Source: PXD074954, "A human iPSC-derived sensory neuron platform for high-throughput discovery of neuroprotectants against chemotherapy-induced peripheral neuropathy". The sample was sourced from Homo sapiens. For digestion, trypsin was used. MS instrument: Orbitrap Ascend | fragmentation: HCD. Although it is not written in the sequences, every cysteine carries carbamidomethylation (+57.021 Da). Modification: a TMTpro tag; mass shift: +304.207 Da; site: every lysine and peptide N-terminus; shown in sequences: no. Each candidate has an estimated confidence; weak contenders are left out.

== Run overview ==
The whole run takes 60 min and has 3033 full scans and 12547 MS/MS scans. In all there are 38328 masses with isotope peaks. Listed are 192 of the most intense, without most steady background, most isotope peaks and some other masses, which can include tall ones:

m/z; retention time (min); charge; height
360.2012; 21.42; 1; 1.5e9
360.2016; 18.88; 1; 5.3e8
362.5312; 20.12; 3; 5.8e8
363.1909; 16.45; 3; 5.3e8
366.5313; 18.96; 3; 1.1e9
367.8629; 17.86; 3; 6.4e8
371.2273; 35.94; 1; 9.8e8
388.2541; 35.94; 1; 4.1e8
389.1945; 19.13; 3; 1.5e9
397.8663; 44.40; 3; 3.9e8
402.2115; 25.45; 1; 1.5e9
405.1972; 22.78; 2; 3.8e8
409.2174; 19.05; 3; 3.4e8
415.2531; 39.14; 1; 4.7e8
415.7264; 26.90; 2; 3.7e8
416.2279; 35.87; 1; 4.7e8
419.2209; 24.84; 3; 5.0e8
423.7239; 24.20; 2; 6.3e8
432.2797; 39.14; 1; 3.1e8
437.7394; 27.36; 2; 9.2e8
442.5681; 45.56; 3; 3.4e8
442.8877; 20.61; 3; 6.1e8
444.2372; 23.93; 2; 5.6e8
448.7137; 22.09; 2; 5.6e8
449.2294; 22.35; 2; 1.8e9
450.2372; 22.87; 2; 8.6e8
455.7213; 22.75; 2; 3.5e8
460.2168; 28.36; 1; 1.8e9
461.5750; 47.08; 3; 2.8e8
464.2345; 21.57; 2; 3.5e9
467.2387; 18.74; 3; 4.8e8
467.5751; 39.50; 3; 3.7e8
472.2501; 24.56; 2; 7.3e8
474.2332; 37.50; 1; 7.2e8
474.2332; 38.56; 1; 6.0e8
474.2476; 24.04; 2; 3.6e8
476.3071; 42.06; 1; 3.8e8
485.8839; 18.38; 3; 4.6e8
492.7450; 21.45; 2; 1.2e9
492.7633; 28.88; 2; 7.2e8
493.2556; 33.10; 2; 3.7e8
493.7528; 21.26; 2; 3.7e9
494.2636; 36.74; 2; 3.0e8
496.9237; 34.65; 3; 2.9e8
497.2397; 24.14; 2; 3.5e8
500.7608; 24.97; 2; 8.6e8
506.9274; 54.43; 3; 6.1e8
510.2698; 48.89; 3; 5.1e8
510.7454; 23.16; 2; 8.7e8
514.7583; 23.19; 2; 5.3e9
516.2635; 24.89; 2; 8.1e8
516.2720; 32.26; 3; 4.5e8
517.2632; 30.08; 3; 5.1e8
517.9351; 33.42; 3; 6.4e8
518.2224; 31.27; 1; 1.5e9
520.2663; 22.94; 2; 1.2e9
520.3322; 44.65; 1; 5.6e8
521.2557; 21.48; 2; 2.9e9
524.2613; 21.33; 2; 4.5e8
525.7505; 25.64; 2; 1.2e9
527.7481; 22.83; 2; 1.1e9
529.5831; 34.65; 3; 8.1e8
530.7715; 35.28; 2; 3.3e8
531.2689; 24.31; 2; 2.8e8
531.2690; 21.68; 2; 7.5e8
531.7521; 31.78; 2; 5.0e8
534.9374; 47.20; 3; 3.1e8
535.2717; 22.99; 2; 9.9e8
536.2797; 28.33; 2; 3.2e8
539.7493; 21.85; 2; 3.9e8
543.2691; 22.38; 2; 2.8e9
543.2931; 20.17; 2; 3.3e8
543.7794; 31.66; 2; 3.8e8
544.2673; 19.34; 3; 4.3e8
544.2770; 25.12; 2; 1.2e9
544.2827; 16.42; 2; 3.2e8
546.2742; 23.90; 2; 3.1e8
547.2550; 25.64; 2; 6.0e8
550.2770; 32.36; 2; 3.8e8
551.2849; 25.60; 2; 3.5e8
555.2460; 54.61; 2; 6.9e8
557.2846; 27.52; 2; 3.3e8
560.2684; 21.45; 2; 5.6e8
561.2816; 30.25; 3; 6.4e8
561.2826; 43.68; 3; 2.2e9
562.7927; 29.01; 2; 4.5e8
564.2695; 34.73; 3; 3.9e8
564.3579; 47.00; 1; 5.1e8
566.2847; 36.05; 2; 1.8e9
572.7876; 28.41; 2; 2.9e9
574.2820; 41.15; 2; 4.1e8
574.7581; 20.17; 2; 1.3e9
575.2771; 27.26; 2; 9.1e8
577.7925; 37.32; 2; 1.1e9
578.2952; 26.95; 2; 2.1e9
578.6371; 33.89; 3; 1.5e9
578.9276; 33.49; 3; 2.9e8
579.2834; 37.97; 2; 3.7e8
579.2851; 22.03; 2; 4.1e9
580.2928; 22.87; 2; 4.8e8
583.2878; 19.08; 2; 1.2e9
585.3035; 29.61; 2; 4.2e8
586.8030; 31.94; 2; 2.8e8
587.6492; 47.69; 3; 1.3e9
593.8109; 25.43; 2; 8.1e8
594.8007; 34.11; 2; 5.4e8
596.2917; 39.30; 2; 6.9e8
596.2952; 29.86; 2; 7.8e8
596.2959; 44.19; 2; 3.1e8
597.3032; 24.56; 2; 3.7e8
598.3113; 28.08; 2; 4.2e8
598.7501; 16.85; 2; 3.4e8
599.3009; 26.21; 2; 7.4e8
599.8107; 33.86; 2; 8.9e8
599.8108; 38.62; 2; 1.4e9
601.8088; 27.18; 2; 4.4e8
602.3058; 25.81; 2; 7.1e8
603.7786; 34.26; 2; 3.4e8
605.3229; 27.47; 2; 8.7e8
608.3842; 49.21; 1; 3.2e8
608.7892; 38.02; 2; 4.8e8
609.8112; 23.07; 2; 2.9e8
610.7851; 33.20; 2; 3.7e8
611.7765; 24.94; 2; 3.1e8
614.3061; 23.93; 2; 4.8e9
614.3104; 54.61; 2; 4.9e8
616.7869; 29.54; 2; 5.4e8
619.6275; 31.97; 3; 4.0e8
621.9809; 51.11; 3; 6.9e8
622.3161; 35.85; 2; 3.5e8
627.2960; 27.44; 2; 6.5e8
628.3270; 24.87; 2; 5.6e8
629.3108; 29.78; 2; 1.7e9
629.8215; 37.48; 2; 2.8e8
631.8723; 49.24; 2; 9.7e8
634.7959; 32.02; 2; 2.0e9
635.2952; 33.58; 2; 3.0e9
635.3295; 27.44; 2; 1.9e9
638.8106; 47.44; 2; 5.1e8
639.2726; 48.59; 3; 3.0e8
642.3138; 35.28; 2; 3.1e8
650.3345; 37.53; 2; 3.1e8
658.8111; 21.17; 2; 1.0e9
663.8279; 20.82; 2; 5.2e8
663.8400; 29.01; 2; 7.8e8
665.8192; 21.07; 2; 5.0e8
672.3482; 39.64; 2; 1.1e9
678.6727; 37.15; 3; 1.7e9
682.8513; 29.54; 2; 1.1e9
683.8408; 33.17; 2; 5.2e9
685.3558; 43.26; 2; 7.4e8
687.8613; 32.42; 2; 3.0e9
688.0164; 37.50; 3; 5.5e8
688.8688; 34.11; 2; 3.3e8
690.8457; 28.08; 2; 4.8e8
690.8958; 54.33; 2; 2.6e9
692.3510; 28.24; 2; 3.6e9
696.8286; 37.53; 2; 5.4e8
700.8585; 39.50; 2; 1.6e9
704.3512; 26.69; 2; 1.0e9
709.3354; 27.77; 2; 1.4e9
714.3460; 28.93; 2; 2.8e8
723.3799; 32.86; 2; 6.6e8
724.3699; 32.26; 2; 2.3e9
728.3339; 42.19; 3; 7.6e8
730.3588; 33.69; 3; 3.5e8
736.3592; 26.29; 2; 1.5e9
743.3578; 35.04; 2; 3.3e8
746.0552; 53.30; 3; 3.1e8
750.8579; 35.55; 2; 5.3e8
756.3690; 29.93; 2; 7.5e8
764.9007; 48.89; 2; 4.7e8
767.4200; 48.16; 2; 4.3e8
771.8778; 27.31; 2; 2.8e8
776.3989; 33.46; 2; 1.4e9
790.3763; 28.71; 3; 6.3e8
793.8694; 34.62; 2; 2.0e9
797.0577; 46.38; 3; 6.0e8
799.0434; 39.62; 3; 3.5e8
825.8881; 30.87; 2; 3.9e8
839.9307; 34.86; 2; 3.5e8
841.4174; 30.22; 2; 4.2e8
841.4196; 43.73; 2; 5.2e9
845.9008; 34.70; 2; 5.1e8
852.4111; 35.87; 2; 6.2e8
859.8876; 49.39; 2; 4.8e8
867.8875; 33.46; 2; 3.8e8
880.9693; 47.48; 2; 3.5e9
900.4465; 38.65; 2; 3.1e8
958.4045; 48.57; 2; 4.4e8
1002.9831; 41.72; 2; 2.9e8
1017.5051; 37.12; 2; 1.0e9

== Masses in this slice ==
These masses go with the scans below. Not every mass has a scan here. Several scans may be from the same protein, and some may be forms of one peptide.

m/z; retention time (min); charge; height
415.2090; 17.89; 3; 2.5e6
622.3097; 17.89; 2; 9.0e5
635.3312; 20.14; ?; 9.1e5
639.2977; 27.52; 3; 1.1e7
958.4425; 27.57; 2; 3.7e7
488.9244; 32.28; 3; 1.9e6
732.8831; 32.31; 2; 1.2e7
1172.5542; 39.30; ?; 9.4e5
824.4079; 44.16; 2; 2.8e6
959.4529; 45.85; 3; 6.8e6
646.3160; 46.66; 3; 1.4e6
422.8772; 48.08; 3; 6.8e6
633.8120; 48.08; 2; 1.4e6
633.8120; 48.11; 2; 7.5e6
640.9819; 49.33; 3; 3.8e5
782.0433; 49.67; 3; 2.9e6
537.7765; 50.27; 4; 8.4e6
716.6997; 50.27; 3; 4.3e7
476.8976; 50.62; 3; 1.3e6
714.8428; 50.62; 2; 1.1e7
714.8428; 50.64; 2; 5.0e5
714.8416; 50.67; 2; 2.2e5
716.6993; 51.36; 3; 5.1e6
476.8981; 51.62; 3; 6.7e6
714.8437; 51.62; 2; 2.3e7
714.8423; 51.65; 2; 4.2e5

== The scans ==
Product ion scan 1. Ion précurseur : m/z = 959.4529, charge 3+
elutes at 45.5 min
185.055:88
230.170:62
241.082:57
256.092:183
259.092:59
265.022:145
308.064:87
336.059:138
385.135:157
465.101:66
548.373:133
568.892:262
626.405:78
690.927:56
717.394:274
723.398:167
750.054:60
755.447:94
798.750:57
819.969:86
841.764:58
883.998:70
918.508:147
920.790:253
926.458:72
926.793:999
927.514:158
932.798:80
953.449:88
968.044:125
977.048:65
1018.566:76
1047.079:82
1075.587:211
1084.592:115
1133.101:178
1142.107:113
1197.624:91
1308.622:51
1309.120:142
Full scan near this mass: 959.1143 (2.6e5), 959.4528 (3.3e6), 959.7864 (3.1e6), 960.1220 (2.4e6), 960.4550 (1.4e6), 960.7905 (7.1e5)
Sequence: unknown

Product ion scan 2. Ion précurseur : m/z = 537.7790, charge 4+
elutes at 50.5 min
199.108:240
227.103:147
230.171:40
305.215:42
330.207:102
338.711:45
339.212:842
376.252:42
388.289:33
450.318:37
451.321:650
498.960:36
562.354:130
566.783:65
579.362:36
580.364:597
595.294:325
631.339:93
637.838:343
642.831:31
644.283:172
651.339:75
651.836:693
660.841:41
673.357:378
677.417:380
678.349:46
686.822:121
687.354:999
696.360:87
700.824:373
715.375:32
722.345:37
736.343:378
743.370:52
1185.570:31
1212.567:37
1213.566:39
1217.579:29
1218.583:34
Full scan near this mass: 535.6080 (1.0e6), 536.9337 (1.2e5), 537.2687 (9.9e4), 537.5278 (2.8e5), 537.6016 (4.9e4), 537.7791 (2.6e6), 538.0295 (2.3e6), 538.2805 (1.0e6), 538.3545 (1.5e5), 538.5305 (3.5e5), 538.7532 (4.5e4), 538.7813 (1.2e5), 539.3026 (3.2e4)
Sequence: AAS(ph)DTERDGLAPEK, probability 75%; AASDT(ph)ERDGLAPEK, probability 15%
From: Arginine/serine-rich coiled-coil protein 2 (RSRC2, Q7L4I2)
Interpreted peaks, taking the likeliest candidate:
199.108:240 (internal PE-CO)
227.103:147 (internal PE)
230.171:40 (?)
305.215:42 (whole tag)
330.207:102 (y3-H2O++)
338.711:45 (?)
339.212:842 (y3++)
376.252:42 (b1)
388.289:33 (?)
450.318:37 (?)
451.321:650 (y1)
498.960:36 (?)
562.354:130 (y2-H2O)
566.783:65 (b8-H3PO4++)
579.362:36 (?)
580.364:597 (y2)
595.294:325 (b9-H3PO4++)
631.339:93 (b4-H3PO4)
637.838:343 (?)
642.831:31 (?)
644.283:172 (b9++)
651.339:75 (?)
651.836:693 (b10-H3PO4++)
660.841:41 (?)
673.357:378 (?)
677.417:380 (y3)
678.349:46 (?)
686.822:121 (?)
687.354:999 (b11-H3PO4++)
696.360:87 (?)
700.824:373 (b10++)
715.375:32 (?)
722.345:37 (?)
736.343:378 (b11++)
743.370:52 (?)
1185.570:31 (?)
1212.567:37 (?)
1213.566:39 (?)
1217.579:29 (?)
1218.583:34 (?)

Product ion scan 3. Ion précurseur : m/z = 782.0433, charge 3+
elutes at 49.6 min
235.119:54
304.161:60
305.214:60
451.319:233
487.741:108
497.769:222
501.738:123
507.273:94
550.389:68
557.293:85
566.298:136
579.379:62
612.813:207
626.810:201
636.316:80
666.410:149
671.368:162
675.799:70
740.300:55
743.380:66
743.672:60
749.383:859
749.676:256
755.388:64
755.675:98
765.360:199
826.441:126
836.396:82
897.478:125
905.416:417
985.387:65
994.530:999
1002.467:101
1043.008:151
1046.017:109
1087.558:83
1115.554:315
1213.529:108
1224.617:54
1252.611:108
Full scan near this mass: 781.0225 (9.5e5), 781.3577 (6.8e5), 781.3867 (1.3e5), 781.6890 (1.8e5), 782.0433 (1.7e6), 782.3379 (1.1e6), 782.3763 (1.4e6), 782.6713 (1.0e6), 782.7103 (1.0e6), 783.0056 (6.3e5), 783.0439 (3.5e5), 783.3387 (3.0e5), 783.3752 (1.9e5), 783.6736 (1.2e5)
Sequence: SDEEAS(ph)PLHPACSQK, probability 99%
From: Pleckstrin homology domain-containing family M member 2 (PLEKHM2, Q8IWE5)
Interpreted peaks:
235.119:54 (internal HP)
304.161:60 (?)
305.214:60 (whole tag)
451.319:233 (y1)
487.741:108 (?)
497.769:222 (y6++)
501.738:123 (?)
507.273:94 (b2)
550.389:68 (?)
557.293:85 (y7-H2O++)
566.298:136 (y7++)
579.379:62 (y2)
612.813:207 (?)
626.810:201 (b9-H3PO4++)
636.316:80 (b3)
666.410:149 (y3)
671.368:162 (y9++)
675.799:70 (b9++)
740.300:55 (?)
743.380:66 (?)
743.672:60 (?)
749.383:859 (precursor-H3PO4+++)
749.676:256 (?)
755.388:64 (?)
755.675:98 (?)
765.360:199 (b4)
826.441:126 (y4)
836.396:82 (b5)
897.478:125 (y5)
905.416:417 (b6-H3PO4)
985.387:65 (b6-H2O)
994.530:999 (y6)
1002.467:101 (b7-H3PO4)
1043.008:151 (?)
1046.017:109 (?)
1087.558:83 (?)
1115.554:315 (b8-H3PO4)
1213.529:108 (b8)
1224.617:54 (?)
1252.611:108 (b9-H3PO4)

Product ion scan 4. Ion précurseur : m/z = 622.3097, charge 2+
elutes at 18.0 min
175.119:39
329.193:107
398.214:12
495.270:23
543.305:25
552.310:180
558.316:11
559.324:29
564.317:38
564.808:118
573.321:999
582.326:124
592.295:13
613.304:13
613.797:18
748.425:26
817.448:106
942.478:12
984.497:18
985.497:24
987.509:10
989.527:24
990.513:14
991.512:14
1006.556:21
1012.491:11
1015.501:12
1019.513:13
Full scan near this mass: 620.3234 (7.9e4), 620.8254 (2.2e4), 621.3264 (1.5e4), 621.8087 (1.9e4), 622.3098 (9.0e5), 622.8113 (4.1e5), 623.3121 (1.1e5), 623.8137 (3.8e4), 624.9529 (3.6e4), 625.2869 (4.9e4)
Sequence: ARSES(ph)PGR, probability 98%
From: Zinc finger and BTB domain-containing protein 37 (ZBTB37, Q5TC79)
Interpreted peaks:
175.119:39 (y1)
329.193:107 (y3)
398.214:12 (y4-H3PO4)
495.270:23 (?)
543.305:25 (?)
552.310:180 (?)
558.316:11 (?)
559.324:29 (?)
564.317:38 (?)
564.808:118 (?)
573.321:999 (precursor-H3PO4++)
582.326:124 (?)
592.295:13 (?)
613.304:13 (precursor-H2O++)
613.797:18 (precursor-NH3++)
748.425:26 (b4)
817.448:106 (b5-H3PO4)
942.478:12 (?)
984.497:18 (?)
985.497:24 (?)
987.509:10 (?)
989.527:24 (?)
990.513:14 (?)
991.512:14 (?)
1006.556:21 (?)
1012.491:11 (b6)
1015.501:12 (?)
1019.513:13 (?)

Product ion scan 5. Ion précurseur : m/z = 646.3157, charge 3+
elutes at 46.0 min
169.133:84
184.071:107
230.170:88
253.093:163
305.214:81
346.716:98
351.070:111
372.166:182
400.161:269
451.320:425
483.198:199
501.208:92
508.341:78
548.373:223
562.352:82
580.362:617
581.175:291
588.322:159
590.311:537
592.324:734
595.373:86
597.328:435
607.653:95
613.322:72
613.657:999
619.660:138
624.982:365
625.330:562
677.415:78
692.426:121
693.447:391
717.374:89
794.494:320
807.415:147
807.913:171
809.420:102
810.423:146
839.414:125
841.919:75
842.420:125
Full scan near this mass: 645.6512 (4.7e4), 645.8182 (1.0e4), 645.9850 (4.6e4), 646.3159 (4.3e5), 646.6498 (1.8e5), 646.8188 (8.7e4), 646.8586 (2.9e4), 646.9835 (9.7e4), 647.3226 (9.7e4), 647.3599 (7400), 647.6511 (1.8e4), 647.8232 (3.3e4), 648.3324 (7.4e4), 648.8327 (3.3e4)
Sequence: SES(ph)PGRM(ox)DEPK, probability 75%; S(ph)ESPGRM(ox)DEPK, probability 15%
From: Zinc finger and BTB domain-containing protein 37 (ZBTB37, Q5TC79)
Interpreted peaks, taking the likeliest candidate:
169.133:84 (?)
184.071:107 (?)
230.170:88 (?)
253.093:163 (?)
305.214:81 (whole tag)
346.716:98 (?)
351.070:111 (?)
372.166:182 (?)
400.161:269 (?)
451.320:425 (y1)
483.198:199 (?)
501.208:92 (?)
508.341:78 (?)
548.373:223 (y2)
562.352:82 (?)
580.362:617 (?)
581.175:291 (?)
588.322:159 (?)
590.311:537 (b3-H3PO4)
592.324:734 (?)
595.373:86 (?)
597.328:435 (?)
607.653:95 (?)
613.322:72 (?)
613.657:999 (precursor-H3PO4+++)
619.660:138 (?)
624.982:365 (precursor-CH4SO+++)
625.330:562 (y8++)
677.415:78 (y3)
692.426:121 (?)
693.447:391 (?)
717.374:89 (?)
794.494:320 (?)
807.415:147 (?)
807.913:171 (?)
809.420:102 (?)
810.423:146 (?)
839.414:125 (?)
841.919:75 (?)
842.420:125 (?)

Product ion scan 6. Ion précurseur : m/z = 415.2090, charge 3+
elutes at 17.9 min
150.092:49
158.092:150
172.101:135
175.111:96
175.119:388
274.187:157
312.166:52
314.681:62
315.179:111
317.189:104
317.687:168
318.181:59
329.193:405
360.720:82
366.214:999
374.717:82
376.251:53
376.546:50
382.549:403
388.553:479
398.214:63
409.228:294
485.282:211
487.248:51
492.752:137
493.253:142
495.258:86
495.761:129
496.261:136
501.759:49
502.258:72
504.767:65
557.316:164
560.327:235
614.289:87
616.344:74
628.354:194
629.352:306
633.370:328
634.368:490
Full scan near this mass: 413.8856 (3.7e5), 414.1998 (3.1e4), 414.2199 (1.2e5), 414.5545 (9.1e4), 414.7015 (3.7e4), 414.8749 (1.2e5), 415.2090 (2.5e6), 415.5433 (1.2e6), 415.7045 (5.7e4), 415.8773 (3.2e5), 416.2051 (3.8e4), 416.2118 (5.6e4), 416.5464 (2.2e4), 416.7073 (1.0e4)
Sequence: ARSES(ph)PGR, probability 99%
From: Zinc finger and BTB domain-containing protein 37 (ZBTB37, Q5TC79)
Interpreted peaks:
150.092:49 (?)
158.092:150 (y1-NH3)
172.101:135 (?)
175.111:96 (?)
175.119:388 (y1)
274.187:157 (?)
312.166:52 (y3-NH3)
314.681:62 (?)
315.179:111 (?)
317.189:104 (?)
317.687:168 (?)
318.181:59 (?)
329.193:405 (y3)
360.720:82 (?)
366.214:999 (?)
374.717:82 (b4++)
376.251:53 (b1)
376.546:50 (?)
382.549:403 (precursor-H3PO4+++)
388.553:479 (?)
398.214:63 (y4-H3PO4)
409.228:294 (b5-H3PO4++)
485.282:211 (?)
487.248:51 (?)
492.752:137 (?)
493.253:142 (?)
495.258:86 (?)
495.761:129 (?)
496.261:136 (?)
501.759:49 (?)
502.258:72 (?)
504.767:65 (?)
557.316:164 (?)
560.327:235 (?)
614.289:87 (y6-H3PO4)
616.344:74 (?)
628.354:194 (?)
629.352:306 (?)
633.370:328 (?)
634.368:490 (?)

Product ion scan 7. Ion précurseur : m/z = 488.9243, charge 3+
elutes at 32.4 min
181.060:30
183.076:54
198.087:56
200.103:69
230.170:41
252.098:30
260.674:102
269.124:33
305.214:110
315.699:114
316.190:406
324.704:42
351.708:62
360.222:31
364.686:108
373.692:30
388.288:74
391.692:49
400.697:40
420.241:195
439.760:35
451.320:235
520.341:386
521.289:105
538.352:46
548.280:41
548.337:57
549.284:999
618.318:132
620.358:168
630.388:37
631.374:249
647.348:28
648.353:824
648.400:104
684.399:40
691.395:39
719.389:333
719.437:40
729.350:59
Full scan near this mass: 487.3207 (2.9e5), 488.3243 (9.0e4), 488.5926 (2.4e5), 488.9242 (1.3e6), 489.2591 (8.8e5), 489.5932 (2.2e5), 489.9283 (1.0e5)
Sequence: DEVAQS(ph)K, probability 99%
From: Ankyrin repeat domain-containing protein 6 (ANKRD6, Q9Y2G4)
Interpreted peaks:
181.060:30 (?)
183.076:54 (?)
198.087:56 (?)
200.103:69 (internal AQ)
230.170:41 (?)
252.098:30 (?)
260.674:102 (y2-H3PO4++)
269.124:33 (?)
305.214:110 (whole tag)
315.699:114 (?)
316.190:406 (?)
324.704:42 (y3-H3PO4++)
351.708:62 (?)
360.222:31 (y4-H3PO4++)
364.686:108 (y3-H2O++)
373.692:30 (y3++)
388.288:74 (?)
391.692:49 (?)
400.697:40 (y4-NH3++)
420.241:195 (b1)
439.760:35 (?)
451.320:235 (y1)
520.341:386 (y2-H3PO4)
521.289:105 (a2)
538.352:46 (?)
548.280:41 (?)
548.337:57 (?)
549.284:999 (b2)
618.318:132 (y2)
620.358:168 (a3)
630.388:37 (?)
631.374:249 (?)
647.348:28 (?)
648.353:824 (b3)
648.400:104 (y3-H3PO4)
684.399:40 (?)
691.395:39 (a4)
719.389:333 (b4)
719.437:40 (y4-H3PO4)
729.350:59 (y3-NH3)

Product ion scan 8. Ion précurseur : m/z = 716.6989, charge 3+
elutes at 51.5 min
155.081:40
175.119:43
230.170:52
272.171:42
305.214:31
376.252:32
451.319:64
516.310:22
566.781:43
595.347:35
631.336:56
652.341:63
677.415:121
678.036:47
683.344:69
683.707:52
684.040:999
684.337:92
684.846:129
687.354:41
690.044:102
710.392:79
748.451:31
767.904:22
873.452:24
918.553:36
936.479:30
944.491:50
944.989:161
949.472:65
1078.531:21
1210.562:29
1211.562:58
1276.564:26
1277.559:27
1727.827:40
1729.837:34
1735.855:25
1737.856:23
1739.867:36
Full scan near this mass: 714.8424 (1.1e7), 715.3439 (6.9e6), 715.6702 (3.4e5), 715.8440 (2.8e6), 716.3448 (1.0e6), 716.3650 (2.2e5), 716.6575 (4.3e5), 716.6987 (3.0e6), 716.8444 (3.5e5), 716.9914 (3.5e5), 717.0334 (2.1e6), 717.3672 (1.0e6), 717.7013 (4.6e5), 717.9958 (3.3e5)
Sequence: AAS(ph)DTERDGLAPEK, probability 99%
From: Arginine/serine-rich coiled-coil protein 2 (RSRC2, Q7L4I2)
Interpreted peaks:
155.081:40 (?)
175.119:43 (?)
230.170:52 (?)
272.171:42 (?)
305.214:31 (whole tag)
376.252:32 (b1)
451.319:64 (y1)
516.310:22 (b3-H3PO4)
566.781:43 (b8-H3PO4++)
595.347:35 (y8++)
631.336:56 (b4-H3PO4)
652.341:63 (?)
677.415:121 (y3)
678.036:47 (?)
683.344:69 (?)
683.707:52 (?)
684.040:999 (precursor-H3PO4+++)
684.337:92 (?)
684.846:129 (?)
687.354:41 (b11-H3PO4++)
690.044:102 (?)
710.392:79 (y10++)
748.451:31 (y4)
767.904:22 (y11++)
873.452:24 (?)
918.553:36 (y6)
936.479:30 (?)
944.491:50 (?)
944.989:161 (?)
949.472:65 (?)
1078.531:21 (?)
1210.562:29 (?)
1211.562:58 (?)
1276.564:26 (?)
1277.559:27 (?)
1727.827:40 (?)
1729.837:34 (?)
1735.855:25 (?)
1737.856:23 (?)
1739.867:36 (?)

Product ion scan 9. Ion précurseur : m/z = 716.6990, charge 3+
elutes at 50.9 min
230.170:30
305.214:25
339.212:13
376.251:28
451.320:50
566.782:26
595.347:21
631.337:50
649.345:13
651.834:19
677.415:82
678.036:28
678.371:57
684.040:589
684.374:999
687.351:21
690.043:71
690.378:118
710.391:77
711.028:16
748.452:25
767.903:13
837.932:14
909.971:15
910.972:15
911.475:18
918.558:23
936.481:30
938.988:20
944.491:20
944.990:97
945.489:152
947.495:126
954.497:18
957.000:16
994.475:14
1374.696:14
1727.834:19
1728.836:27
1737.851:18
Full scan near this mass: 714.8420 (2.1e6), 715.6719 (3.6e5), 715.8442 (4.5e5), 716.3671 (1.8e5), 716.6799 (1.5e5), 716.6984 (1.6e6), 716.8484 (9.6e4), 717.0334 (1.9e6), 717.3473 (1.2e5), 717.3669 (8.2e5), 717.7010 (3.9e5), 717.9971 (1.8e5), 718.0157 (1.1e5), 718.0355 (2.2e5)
The same precursor as scan 8. Shared peaks include scan 8's b1, y1, y3, y4, y6, y8++, y10++ and y11++.
Sequence: AAS(ph)DTERDGLAPEK, probability 95%
From: Arginine/serine-rich coiled-coil protein 2 (RSRC2, Q7L4I2)
Interpreted peaks:
230.170:30 (?)
305.214:25 (whole tag)
339.212:13 (y3++)
376.251:28 (b1)
451.320:50 (y1)
566.782:26 (b8-H3PO4++)
595.347:21 (y8++)
631.337:50 (b4-H3PO4)
649.345:13 (?)
651.834:19 (b10-H3PO4++)
677.415:82 (y3)
678.036:28 (?)
678.371:57 (?)
684.040:589 (precursor-H3PO4+++)
684.374:999 (precursor-H3PO4+++ 13C)
687.351:21 (b11-H3PO4++)
690.043:71 (?)
690.378:118 (?)
710.391:77 (y10++)
711.028:16 (precursor-NH3+++)
748.452:25 (y4)
767.903:13 (y11++)
837.932:14 (y13-H3PO4++)
909.971:15 (?)
910.972:15 (?)
911.475:18 (?)
918.558:23 (y6)
936.481:30 (?)
938.988:20 (?)
944.491:20 (?)
944.990:97 (?)
945.489:152 (?)
947.495:126 (?)
954.497:18 (?)
957.000:16 (?)
994.475:14 (?)
1374.696:14 (?)
1727.834:19 (?)
1728.836:27 (?)
1737.851:18 (?)

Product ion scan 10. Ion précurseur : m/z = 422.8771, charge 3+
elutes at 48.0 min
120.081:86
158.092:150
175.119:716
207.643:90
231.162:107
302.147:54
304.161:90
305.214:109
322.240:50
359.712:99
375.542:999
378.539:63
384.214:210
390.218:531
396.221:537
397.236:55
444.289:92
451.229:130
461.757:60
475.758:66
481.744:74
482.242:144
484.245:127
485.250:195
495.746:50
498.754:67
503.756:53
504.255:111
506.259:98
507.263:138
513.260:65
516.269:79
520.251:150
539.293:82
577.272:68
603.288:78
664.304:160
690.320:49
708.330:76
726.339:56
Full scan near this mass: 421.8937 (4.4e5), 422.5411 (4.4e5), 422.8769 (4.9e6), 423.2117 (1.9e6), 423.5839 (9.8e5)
Sequence: RSTS(ph)FER, probability 95%
From: Band 4.1-like protein 5 (EPB41L5, Q9HCM4)
Interpreted peaks:
120.081:86 (imm(F))
158.092:150 (y1-NH3)
175.119:716 (y1)
207.643:90 (?)
231.162:107 (b1++)
302.147:54 (?)
304.161:90 (y2)
305.214:109 (whole tag)
322.240:50 (?)
359.712:99 (b4-H3PO4++)
375.542:999 (?)
378.539:63 (?)
384.214:210 (?)
390.218:531 (precursor-H3PO4+++)
396.221:537 (?)
397.236:55 (?)
444.289:92 (?)
451.229:130 (y3)
461.757:60 (?)
475.758:66 (?)
481.744:74 (?)
482.242:144 (?)
484.245:127 (?)
485.250:195 (?)
495.746:50 (?)
498.754:67 (?)
503.756:53 (?)
504.255:111 (?)
506.259:98 (?)
507.263:138 (?)
513.260:65 (?)
516.269:79 (?)
520.251:150 (y4-H3PO4)
539.293:82 (?)
577.272:68 (?)
603.288:78 (?)
664.304:160 (?)
690.320:49 (?)
708.330:76 (y6-H3PO4)
726.339:56 (?)

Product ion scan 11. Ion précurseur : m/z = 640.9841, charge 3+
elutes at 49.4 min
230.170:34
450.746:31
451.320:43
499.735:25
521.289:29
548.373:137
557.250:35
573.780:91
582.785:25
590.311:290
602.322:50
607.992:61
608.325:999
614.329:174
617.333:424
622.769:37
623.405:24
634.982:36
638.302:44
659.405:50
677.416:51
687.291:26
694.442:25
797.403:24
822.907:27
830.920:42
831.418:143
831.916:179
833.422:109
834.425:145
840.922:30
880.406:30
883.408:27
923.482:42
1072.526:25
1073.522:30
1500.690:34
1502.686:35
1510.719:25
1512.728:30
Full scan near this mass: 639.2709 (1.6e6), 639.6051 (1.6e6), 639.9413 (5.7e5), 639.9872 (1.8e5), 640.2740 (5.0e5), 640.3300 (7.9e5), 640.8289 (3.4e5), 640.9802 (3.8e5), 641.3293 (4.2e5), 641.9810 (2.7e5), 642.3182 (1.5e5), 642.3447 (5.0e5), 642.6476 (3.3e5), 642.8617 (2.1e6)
Sequence: SES(ph)PGRMDEPK, probability 99%
From: Zinc finger and BTB domain-containing protein 37 (ZBTB37, Q5TC79)
Interpreted peaks:
230.170:34 (?)
450.746:31 (b6-H3PO4++)
451.320:43 (y1)
499.735:25 (b6++)
521.289:29 (b2)
548.373:137 (y2)
557.250:35 (internal PGRMD)
573.780:91 (b8-H3PO4++)
582.785:25 (?)
590.311:290 (b3-H3PO4)
602.322:50 (?)
607.992:61 (?)
608.325:999 (precursor-H3PO4+++)
614.329:174 (?)
617.333:424 (y8++)
622.769:37 (b8++)
623.405:24 (?)
634.982:36 (precursor-H2O+++)
638.302:44 (b9-H3PO4++)
659.405:50 (y3-H2O)
677.416:51 (y3)
687.291:26 (b9++)
694.442:25 (?)
797.403:24 (?)
822.907:27 (?)
830.920:42 (?)
831.418:143 (?)
831.916:179 (?)
833.422:109 (?)
834.425:145 (?)
840.922:30 (?)
880.406:30 (?)
883.408:27 (?)
923.482:42 (y5)
1072.526:25 (?)
1073.522:30 (?)
1500.690:34 (?)
1502.686:35 (?)
1510.719:25 (?)
1512.728:30 (?)

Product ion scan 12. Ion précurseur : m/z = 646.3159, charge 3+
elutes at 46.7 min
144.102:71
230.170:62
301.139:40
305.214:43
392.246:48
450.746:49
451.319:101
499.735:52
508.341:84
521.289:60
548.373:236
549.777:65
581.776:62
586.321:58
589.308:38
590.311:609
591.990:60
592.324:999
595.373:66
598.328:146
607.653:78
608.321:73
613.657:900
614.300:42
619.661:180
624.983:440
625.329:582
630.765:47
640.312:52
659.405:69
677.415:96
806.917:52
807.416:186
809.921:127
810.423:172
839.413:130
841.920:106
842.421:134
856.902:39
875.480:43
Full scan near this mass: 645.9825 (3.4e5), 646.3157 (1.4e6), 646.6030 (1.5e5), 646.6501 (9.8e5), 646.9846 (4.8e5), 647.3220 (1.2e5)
Against scan 11, the neutral mass is about 16.00 Da heavier. The peaks in common include that scan's b2, b6++, y1, y2 and y3. Moved by the same mass, divided by the ion's charge: that scan's b8++ to 630.765, y8++ to 625.329.
Sequence: SES(ph)PGRM(ox)DEPK, probability 99%
From: Zinc finger and BTB domain-containing protein 37 (ZBTB37, Q5TC79)
Interpreted peaks:
144.102:71 (?)
230.170:62 (?)
301.139:40 (?)
305.214:43 (whole tag)
392.246:48 (b1)
450.746:49 (b6-H3PO4++)
451.319:101 (y1)
499.735:52 (b6++)
508.341:84 (?)
521.289:60 (b2)
548.373:236 (y2)
549.777:65 (?)
581.776:62 (b8-H3PO4++)
586.321:58 (?)
589.308:38 (?)
590.311:609 (b3-H3PO4)
591.990:60 (?)
592.324:999 (?)
595.373:66 (?)
598.328:146 (?)
607.653:78 (?)
608.321:73 (?)
613.657:900 (precursor-H3PO4+++)
614.300:42 (?)
619.661:180 (?)
624.983:440 (precursor-CH4SO+++)
625.329:582 (y8++)
630.765:47 (b8++)
640.312:52 (precursor-H2O+++)
659.405:69 (y3-H2O)
677.415:96 (y3)
806.917:52 (?)
807.416:186 (?)
809.921:127 (?)
810.423:172 (?)
839.413:130 (?)
841.920:106 (?)
842.421:134 (?)
856.902:39 (?)
875.480:43 (y5-CH4SO)

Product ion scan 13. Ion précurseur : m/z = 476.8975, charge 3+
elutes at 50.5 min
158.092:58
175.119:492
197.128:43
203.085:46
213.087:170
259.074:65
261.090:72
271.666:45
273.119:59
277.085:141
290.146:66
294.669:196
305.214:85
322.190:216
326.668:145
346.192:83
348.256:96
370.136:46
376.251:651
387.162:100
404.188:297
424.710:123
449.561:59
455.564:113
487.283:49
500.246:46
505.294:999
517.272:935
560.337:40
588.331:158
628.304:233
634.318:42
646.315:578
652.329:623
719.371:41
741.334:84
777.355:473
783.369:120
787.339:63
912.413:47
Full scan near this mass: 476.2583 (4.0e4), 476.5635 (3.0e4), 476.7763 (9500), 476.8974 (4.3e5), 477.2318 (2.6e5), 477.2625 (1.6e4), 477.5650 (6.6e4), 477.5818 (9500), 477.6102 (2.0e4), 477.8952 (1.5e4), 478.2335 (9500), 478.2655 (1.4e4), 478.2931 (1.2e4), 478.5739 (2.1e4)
Sequence: AEM(ox)MELNDR, probability 99%
From: Glial fibrillary acidic protein (GFAP, P14136)
Interpreted peaks:
158.092:58 (y1-NH3)
175.119:492 (y1)
197.128:43 (?)
203.085:46 (?)
213.087:170 (?)
259.074:65 (internal EM(ox)-H2O)
261.090:72 (internal ME)
271.666:45 (?)
273.119:59 (y2-NH3)
277.085:141 (internal EM(ox))
290.146:66 (y2)
294.669:196 (?)
305.214:85 (whole tag)
322.190:216 (?)
326.668:145 (?)
346.192:83 (?)
348.256:96 (a1)
370.136:46 (?)
376.251:651 (b1)
387.162:100 (y3-NH3)
404.188:297 (y3)
424.710:123 (?)
449.561:59 (?)
455.564:113 (precursor-CH4SO+++)
487.283:49 (b2-H2O)
500.246:46 (y4-NH3)
505.294:999 (b2)
517.272:935 (y4)
560.337:40 (?)
588.331:158 (b3-CH4SO)
628.304:233 (y5-H2O)
634.318:42 (b3-H2O)
646.315:578 (y5)
652.329:623 (b3)
719.371:41 (b4-CH4SO)
741.334:84 (?)
777.355:473 (y6)
783.369:120 (b4)
787.339:63 (?)
912.413:47 (b5)

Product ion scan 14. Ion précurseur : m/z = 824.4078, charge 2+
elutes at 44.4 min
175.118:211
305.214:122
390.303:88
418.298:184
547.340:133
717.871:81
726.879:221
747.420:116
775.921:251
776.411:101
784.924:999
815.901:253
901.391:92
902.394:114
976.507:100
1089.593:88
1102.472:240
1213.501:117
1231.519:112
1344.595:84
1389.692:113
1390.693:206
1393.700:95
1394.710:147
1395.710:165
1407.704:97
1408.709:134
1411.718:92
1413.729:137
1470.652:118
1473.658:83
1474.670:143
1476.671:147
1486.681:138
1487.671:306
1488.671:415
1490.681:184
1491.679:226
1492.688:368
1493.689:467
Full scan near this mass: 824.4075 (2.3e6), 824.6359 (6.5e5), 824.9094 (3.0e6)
Sequence: LEAENNLAAY(ph)R, probability 90%
From: Glial fibrillary acidic protein (GFAP, P14136)
Interpreted peaks:
175.118:211 (y1)
305.214:122 (whole tag)
390.303:88 (a1)
418.298:184 (b1)
547.340:133 (b2)
717.871:81 (?)
726.879:221 (?)
747.420:116 (b4)
775.921:251 (?)
776.411:101 (?)
784.924:999 (?)
815.901:253 (?)
901.391:92 (y7)
902.394:114 (?)
976.507:100 (?)
1089.593:88 (?)
1102.472:240 (?)
1213.501:117 (?)
1231.519:112 (?)
1344.595:84 (?)
1389.692:113 (?)
1390.693:206 (?)
1393.700:95 (?)
1394.710:147 (?)
1395.710:165 (?)
1407.704:97 (?)
1408.709:134 (?)
1411.718:92 (?)
1413.729:137 (?)
1470.652:118 (?)
1473.658:83 (?)
1474.670:143 (?)
1476.671:147 (?)
1486.681:138 (?)
1487.671:306 (?)
1488.671:415 (?)
1490.681:184 (?)
1491.679:226 (?)
1492.688:368 (?)
1493.689:467 (?)

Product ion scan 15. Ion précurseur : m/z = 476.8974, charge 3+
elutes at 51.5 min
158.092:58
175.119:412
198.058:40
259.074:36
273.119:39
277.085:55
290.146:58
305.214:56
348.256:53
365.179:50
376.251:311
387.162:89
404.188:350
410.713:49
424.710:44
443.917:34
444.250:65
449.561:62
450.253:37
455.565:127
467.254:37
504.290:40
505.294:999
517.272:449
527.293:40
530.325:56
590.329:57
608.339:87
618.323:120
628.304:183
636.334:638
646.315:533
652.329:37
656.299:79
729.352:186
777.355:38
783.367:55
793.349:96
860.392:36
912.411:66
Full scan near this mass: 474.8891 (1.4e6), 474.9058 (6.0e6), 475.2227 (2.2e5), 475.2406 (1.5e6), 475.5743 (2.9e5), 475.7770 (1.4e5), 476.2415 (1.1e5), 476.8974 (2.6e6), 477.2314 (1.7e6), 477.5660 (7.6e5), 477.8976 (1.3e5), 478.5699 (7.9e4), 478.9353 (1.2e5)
Same precursor as scan 13. A modification may sit on another residue here, which would move the fragments between the two sites. The peaks in common include that scan's b2, b4, b5, y1, y2, y3, y4 and y5.
Sequence: AEMM(ox)ELNDR, probability 95%
From: Glial fibrillary acidic protein (GFAP, P14136)
Interpreted peaks:
158.092:58 (y1-NH3)
175.119:412 (y1)
198.058:40 (?)
259.074:36 (internal M(ox)E-H2O)
273.119:39 (y2-NH3)
277.085:55 (internal M(ox)E)
290.146:58 (y2)
305.214:56 (whole tag)
348.256:53 (a1)
365.179:50 (?)
376.251:311 (b1)
387.162:89 (y3-NH3)
404.188:350 (y3)
410.713:49 (?)
424.710:44 (?)
443.917:34 (?)
444.250:65 (?)
449.561:62 (?)
450.253:37 (?)
455.565:127 (precursor-CH4SO+++)
467.254:37 (?)
504.290:40 (?)
505.294:999 (b2)
517.272:449 (y4)
527.293:40 (?)
530.325:56 (?)
590.329:57 (?)
608.339:87 (a3)
618.323:120 (b3-H2O)
628.304:183 (y5-H2O)
636.334:638 (b3)
646.315:533 (y5)
652.329:37 (?)
656.299:79 (?)
729.352:186 (y6-CH4SO)
777.355:38 (?)
783.367:55 (b4)
793.349:96 (y6)
860.392:36 (y7-CH4SO)
912.411:66 (b5)

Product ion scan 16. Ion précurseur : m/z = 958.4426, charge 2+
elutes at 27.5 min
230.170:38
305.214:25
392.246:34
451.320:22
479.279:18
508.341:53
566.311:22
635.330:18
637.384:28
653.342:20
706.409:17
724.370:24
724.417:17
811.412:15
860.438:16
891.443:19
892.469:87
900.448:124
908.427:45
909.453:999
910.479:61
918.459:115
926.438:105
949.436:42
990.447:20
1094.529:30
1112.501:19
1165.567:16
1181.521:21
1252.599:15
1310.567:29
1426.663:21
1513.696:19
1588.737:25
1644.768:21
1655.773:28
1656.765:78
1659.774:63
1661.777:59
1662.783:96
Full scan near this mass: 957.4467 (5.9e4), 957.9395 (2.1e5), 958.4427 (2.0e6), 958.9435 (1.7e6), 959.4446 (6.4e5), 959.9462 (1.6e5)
Sequence: SSSSASDGES(ph)EGK, probability 99%
From: RNA polymerase II subunit A C-terminal domain phosphatase (CTDP1, Q9Y5B0)
Interpreted peaks:
230.170:38 (?)
305.214:25 (whole tag)
392.246:34 (b1)
451.320:22 (y1)
479.279:18 (b2)
508.341:53 (y2)
566.311:22 (b3)
635.330:18 (b4-H2O)
637.384:28 (y3)
653.342:20 (b4)
706.409:17 (y4-H3PO4)
724.370:24 (?)
724.417:17 (?)
811.412:15 (b6)
860.438:16 (?)
891.443:19 (?)
892.469:87 (y6-H3PO4)
900.448:124 (?)
908.427:45 (b7-H2O)
909.453:999 (precursor-H3PO4++)
910.479:61 (?)
918.459:115 (?)
926.438:105 (b7)
949.436:42 (precursor-H2O++)
990.447:20 (y6)
1094.529:30 (y8-H3PO4)
1112.501:19 (b9)
1165.567:16 (y9-H3PO4)
1181.521:21 (b10-H3PO4)
1252.599:15 (y10-H3PO4)
1310.567:29 (b11-H3PO4)
1426.663:21 (y12-H3PO4)
1513.696:19 (?)
1588.737:25 (?)
1644.768:21 (?)
1655.773:28 (?)
1656.765:78 (?)
1659.774:63 (?)
1661.777:59 (?)
1662.783:96 (?)

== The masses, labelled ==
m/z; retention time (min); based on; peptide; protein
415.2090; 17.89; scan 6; ARSES(ph)PGR; ZBTB37
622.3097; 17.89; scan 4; ARSES(ph)PGR; ZBTB37
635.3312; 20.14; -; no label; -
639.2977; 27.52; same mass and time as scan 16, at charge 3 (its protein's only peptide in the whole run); SSSSASDGES(ph)EGK; CTDP1 (rests on one peptide)
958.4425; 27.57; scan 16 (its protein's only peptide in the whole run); SSSSASDGES(ph)EGK; CTDP1 (rests on one peptide)
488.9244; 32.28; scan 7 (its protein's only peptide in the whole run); DEVAQS(ph)K; ANKRD6 (rests on one peptide)
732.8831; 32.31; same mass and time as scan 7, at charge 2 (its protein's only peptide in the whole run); DEVAQS(ph)K; ANKRD6 (rests on one peptide)
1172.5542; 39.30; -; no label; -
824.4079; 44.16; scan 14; LEAENNLAAY(ph)R; GFAP
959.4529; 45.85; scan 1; no label; -
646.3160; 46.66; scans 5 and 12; SES(ph)PGRM(ox)DEPK; ZBTB37
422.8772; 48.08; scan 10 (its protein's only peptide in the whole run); RSTS(ph)FER; EPB41L5 (rests on one peptide)
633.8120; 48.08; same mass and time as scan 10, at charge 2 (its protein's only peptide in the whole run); RSTS(ph)FER; EPB41L5 (rests on one peptide)
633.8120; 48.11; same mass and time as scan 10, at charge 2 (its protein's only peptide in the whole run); RSTS(ph)FER; EPB41L5 (rests on one peptide)
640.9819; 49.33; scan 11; SES(ph)PGRMDEPK; ZBTB37
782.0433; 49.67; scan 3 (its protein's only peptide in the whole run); SDEEAS(ph)PLHPACSQK; PLEKHM2 (rests on one peptide)
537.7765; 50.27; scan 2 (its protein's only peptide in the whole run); AAS(ph)DTERDGLAPEK (site uncertain); RSRC2 (rests on one peptide)
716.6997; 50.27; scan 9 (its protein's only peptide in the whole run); AAS(ph)DTERDGLAPEK; RSRC2 (rests on one peptide)
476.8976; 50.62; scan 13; AEM(ox)MELNDR; GFAP
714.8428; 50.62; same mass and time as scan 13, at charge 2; AEM(ox)MELNDR; GFAP
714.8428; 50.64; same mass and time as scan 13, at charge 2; AEM(ox)MELNDR; GFAP
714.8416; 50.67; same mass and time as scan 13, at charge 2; AEM(ox)MELNDR; GFAP
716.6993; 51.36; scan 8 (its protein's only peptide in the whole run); AAS(ph)DTERDGLAPEK; RSRC2 (rests on one peptide)
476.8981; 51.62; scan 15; AEMM(ox)ELNDR; GFAP
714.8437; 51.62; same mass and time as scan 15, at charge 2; AEMM(ox)ELNDR; GFAP
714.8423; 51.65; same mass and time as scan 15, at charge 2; AEMM(ox)ELNDR; GFAP

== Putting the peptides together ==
- Scans 4, 5, 6, 11 and 12: 2 peptides of Zinc finger and BTB domain-containing protein 37 (ZBTB37, Q5TC79). These scans cover residues 324-336 of its 503 residues.
- Scans 13, 14 and 15: 2 peptides of Glial fibrillary acidic protein (GFAP, P14136). These scans cover residues 71-79 and 163-173 of its 432 residues.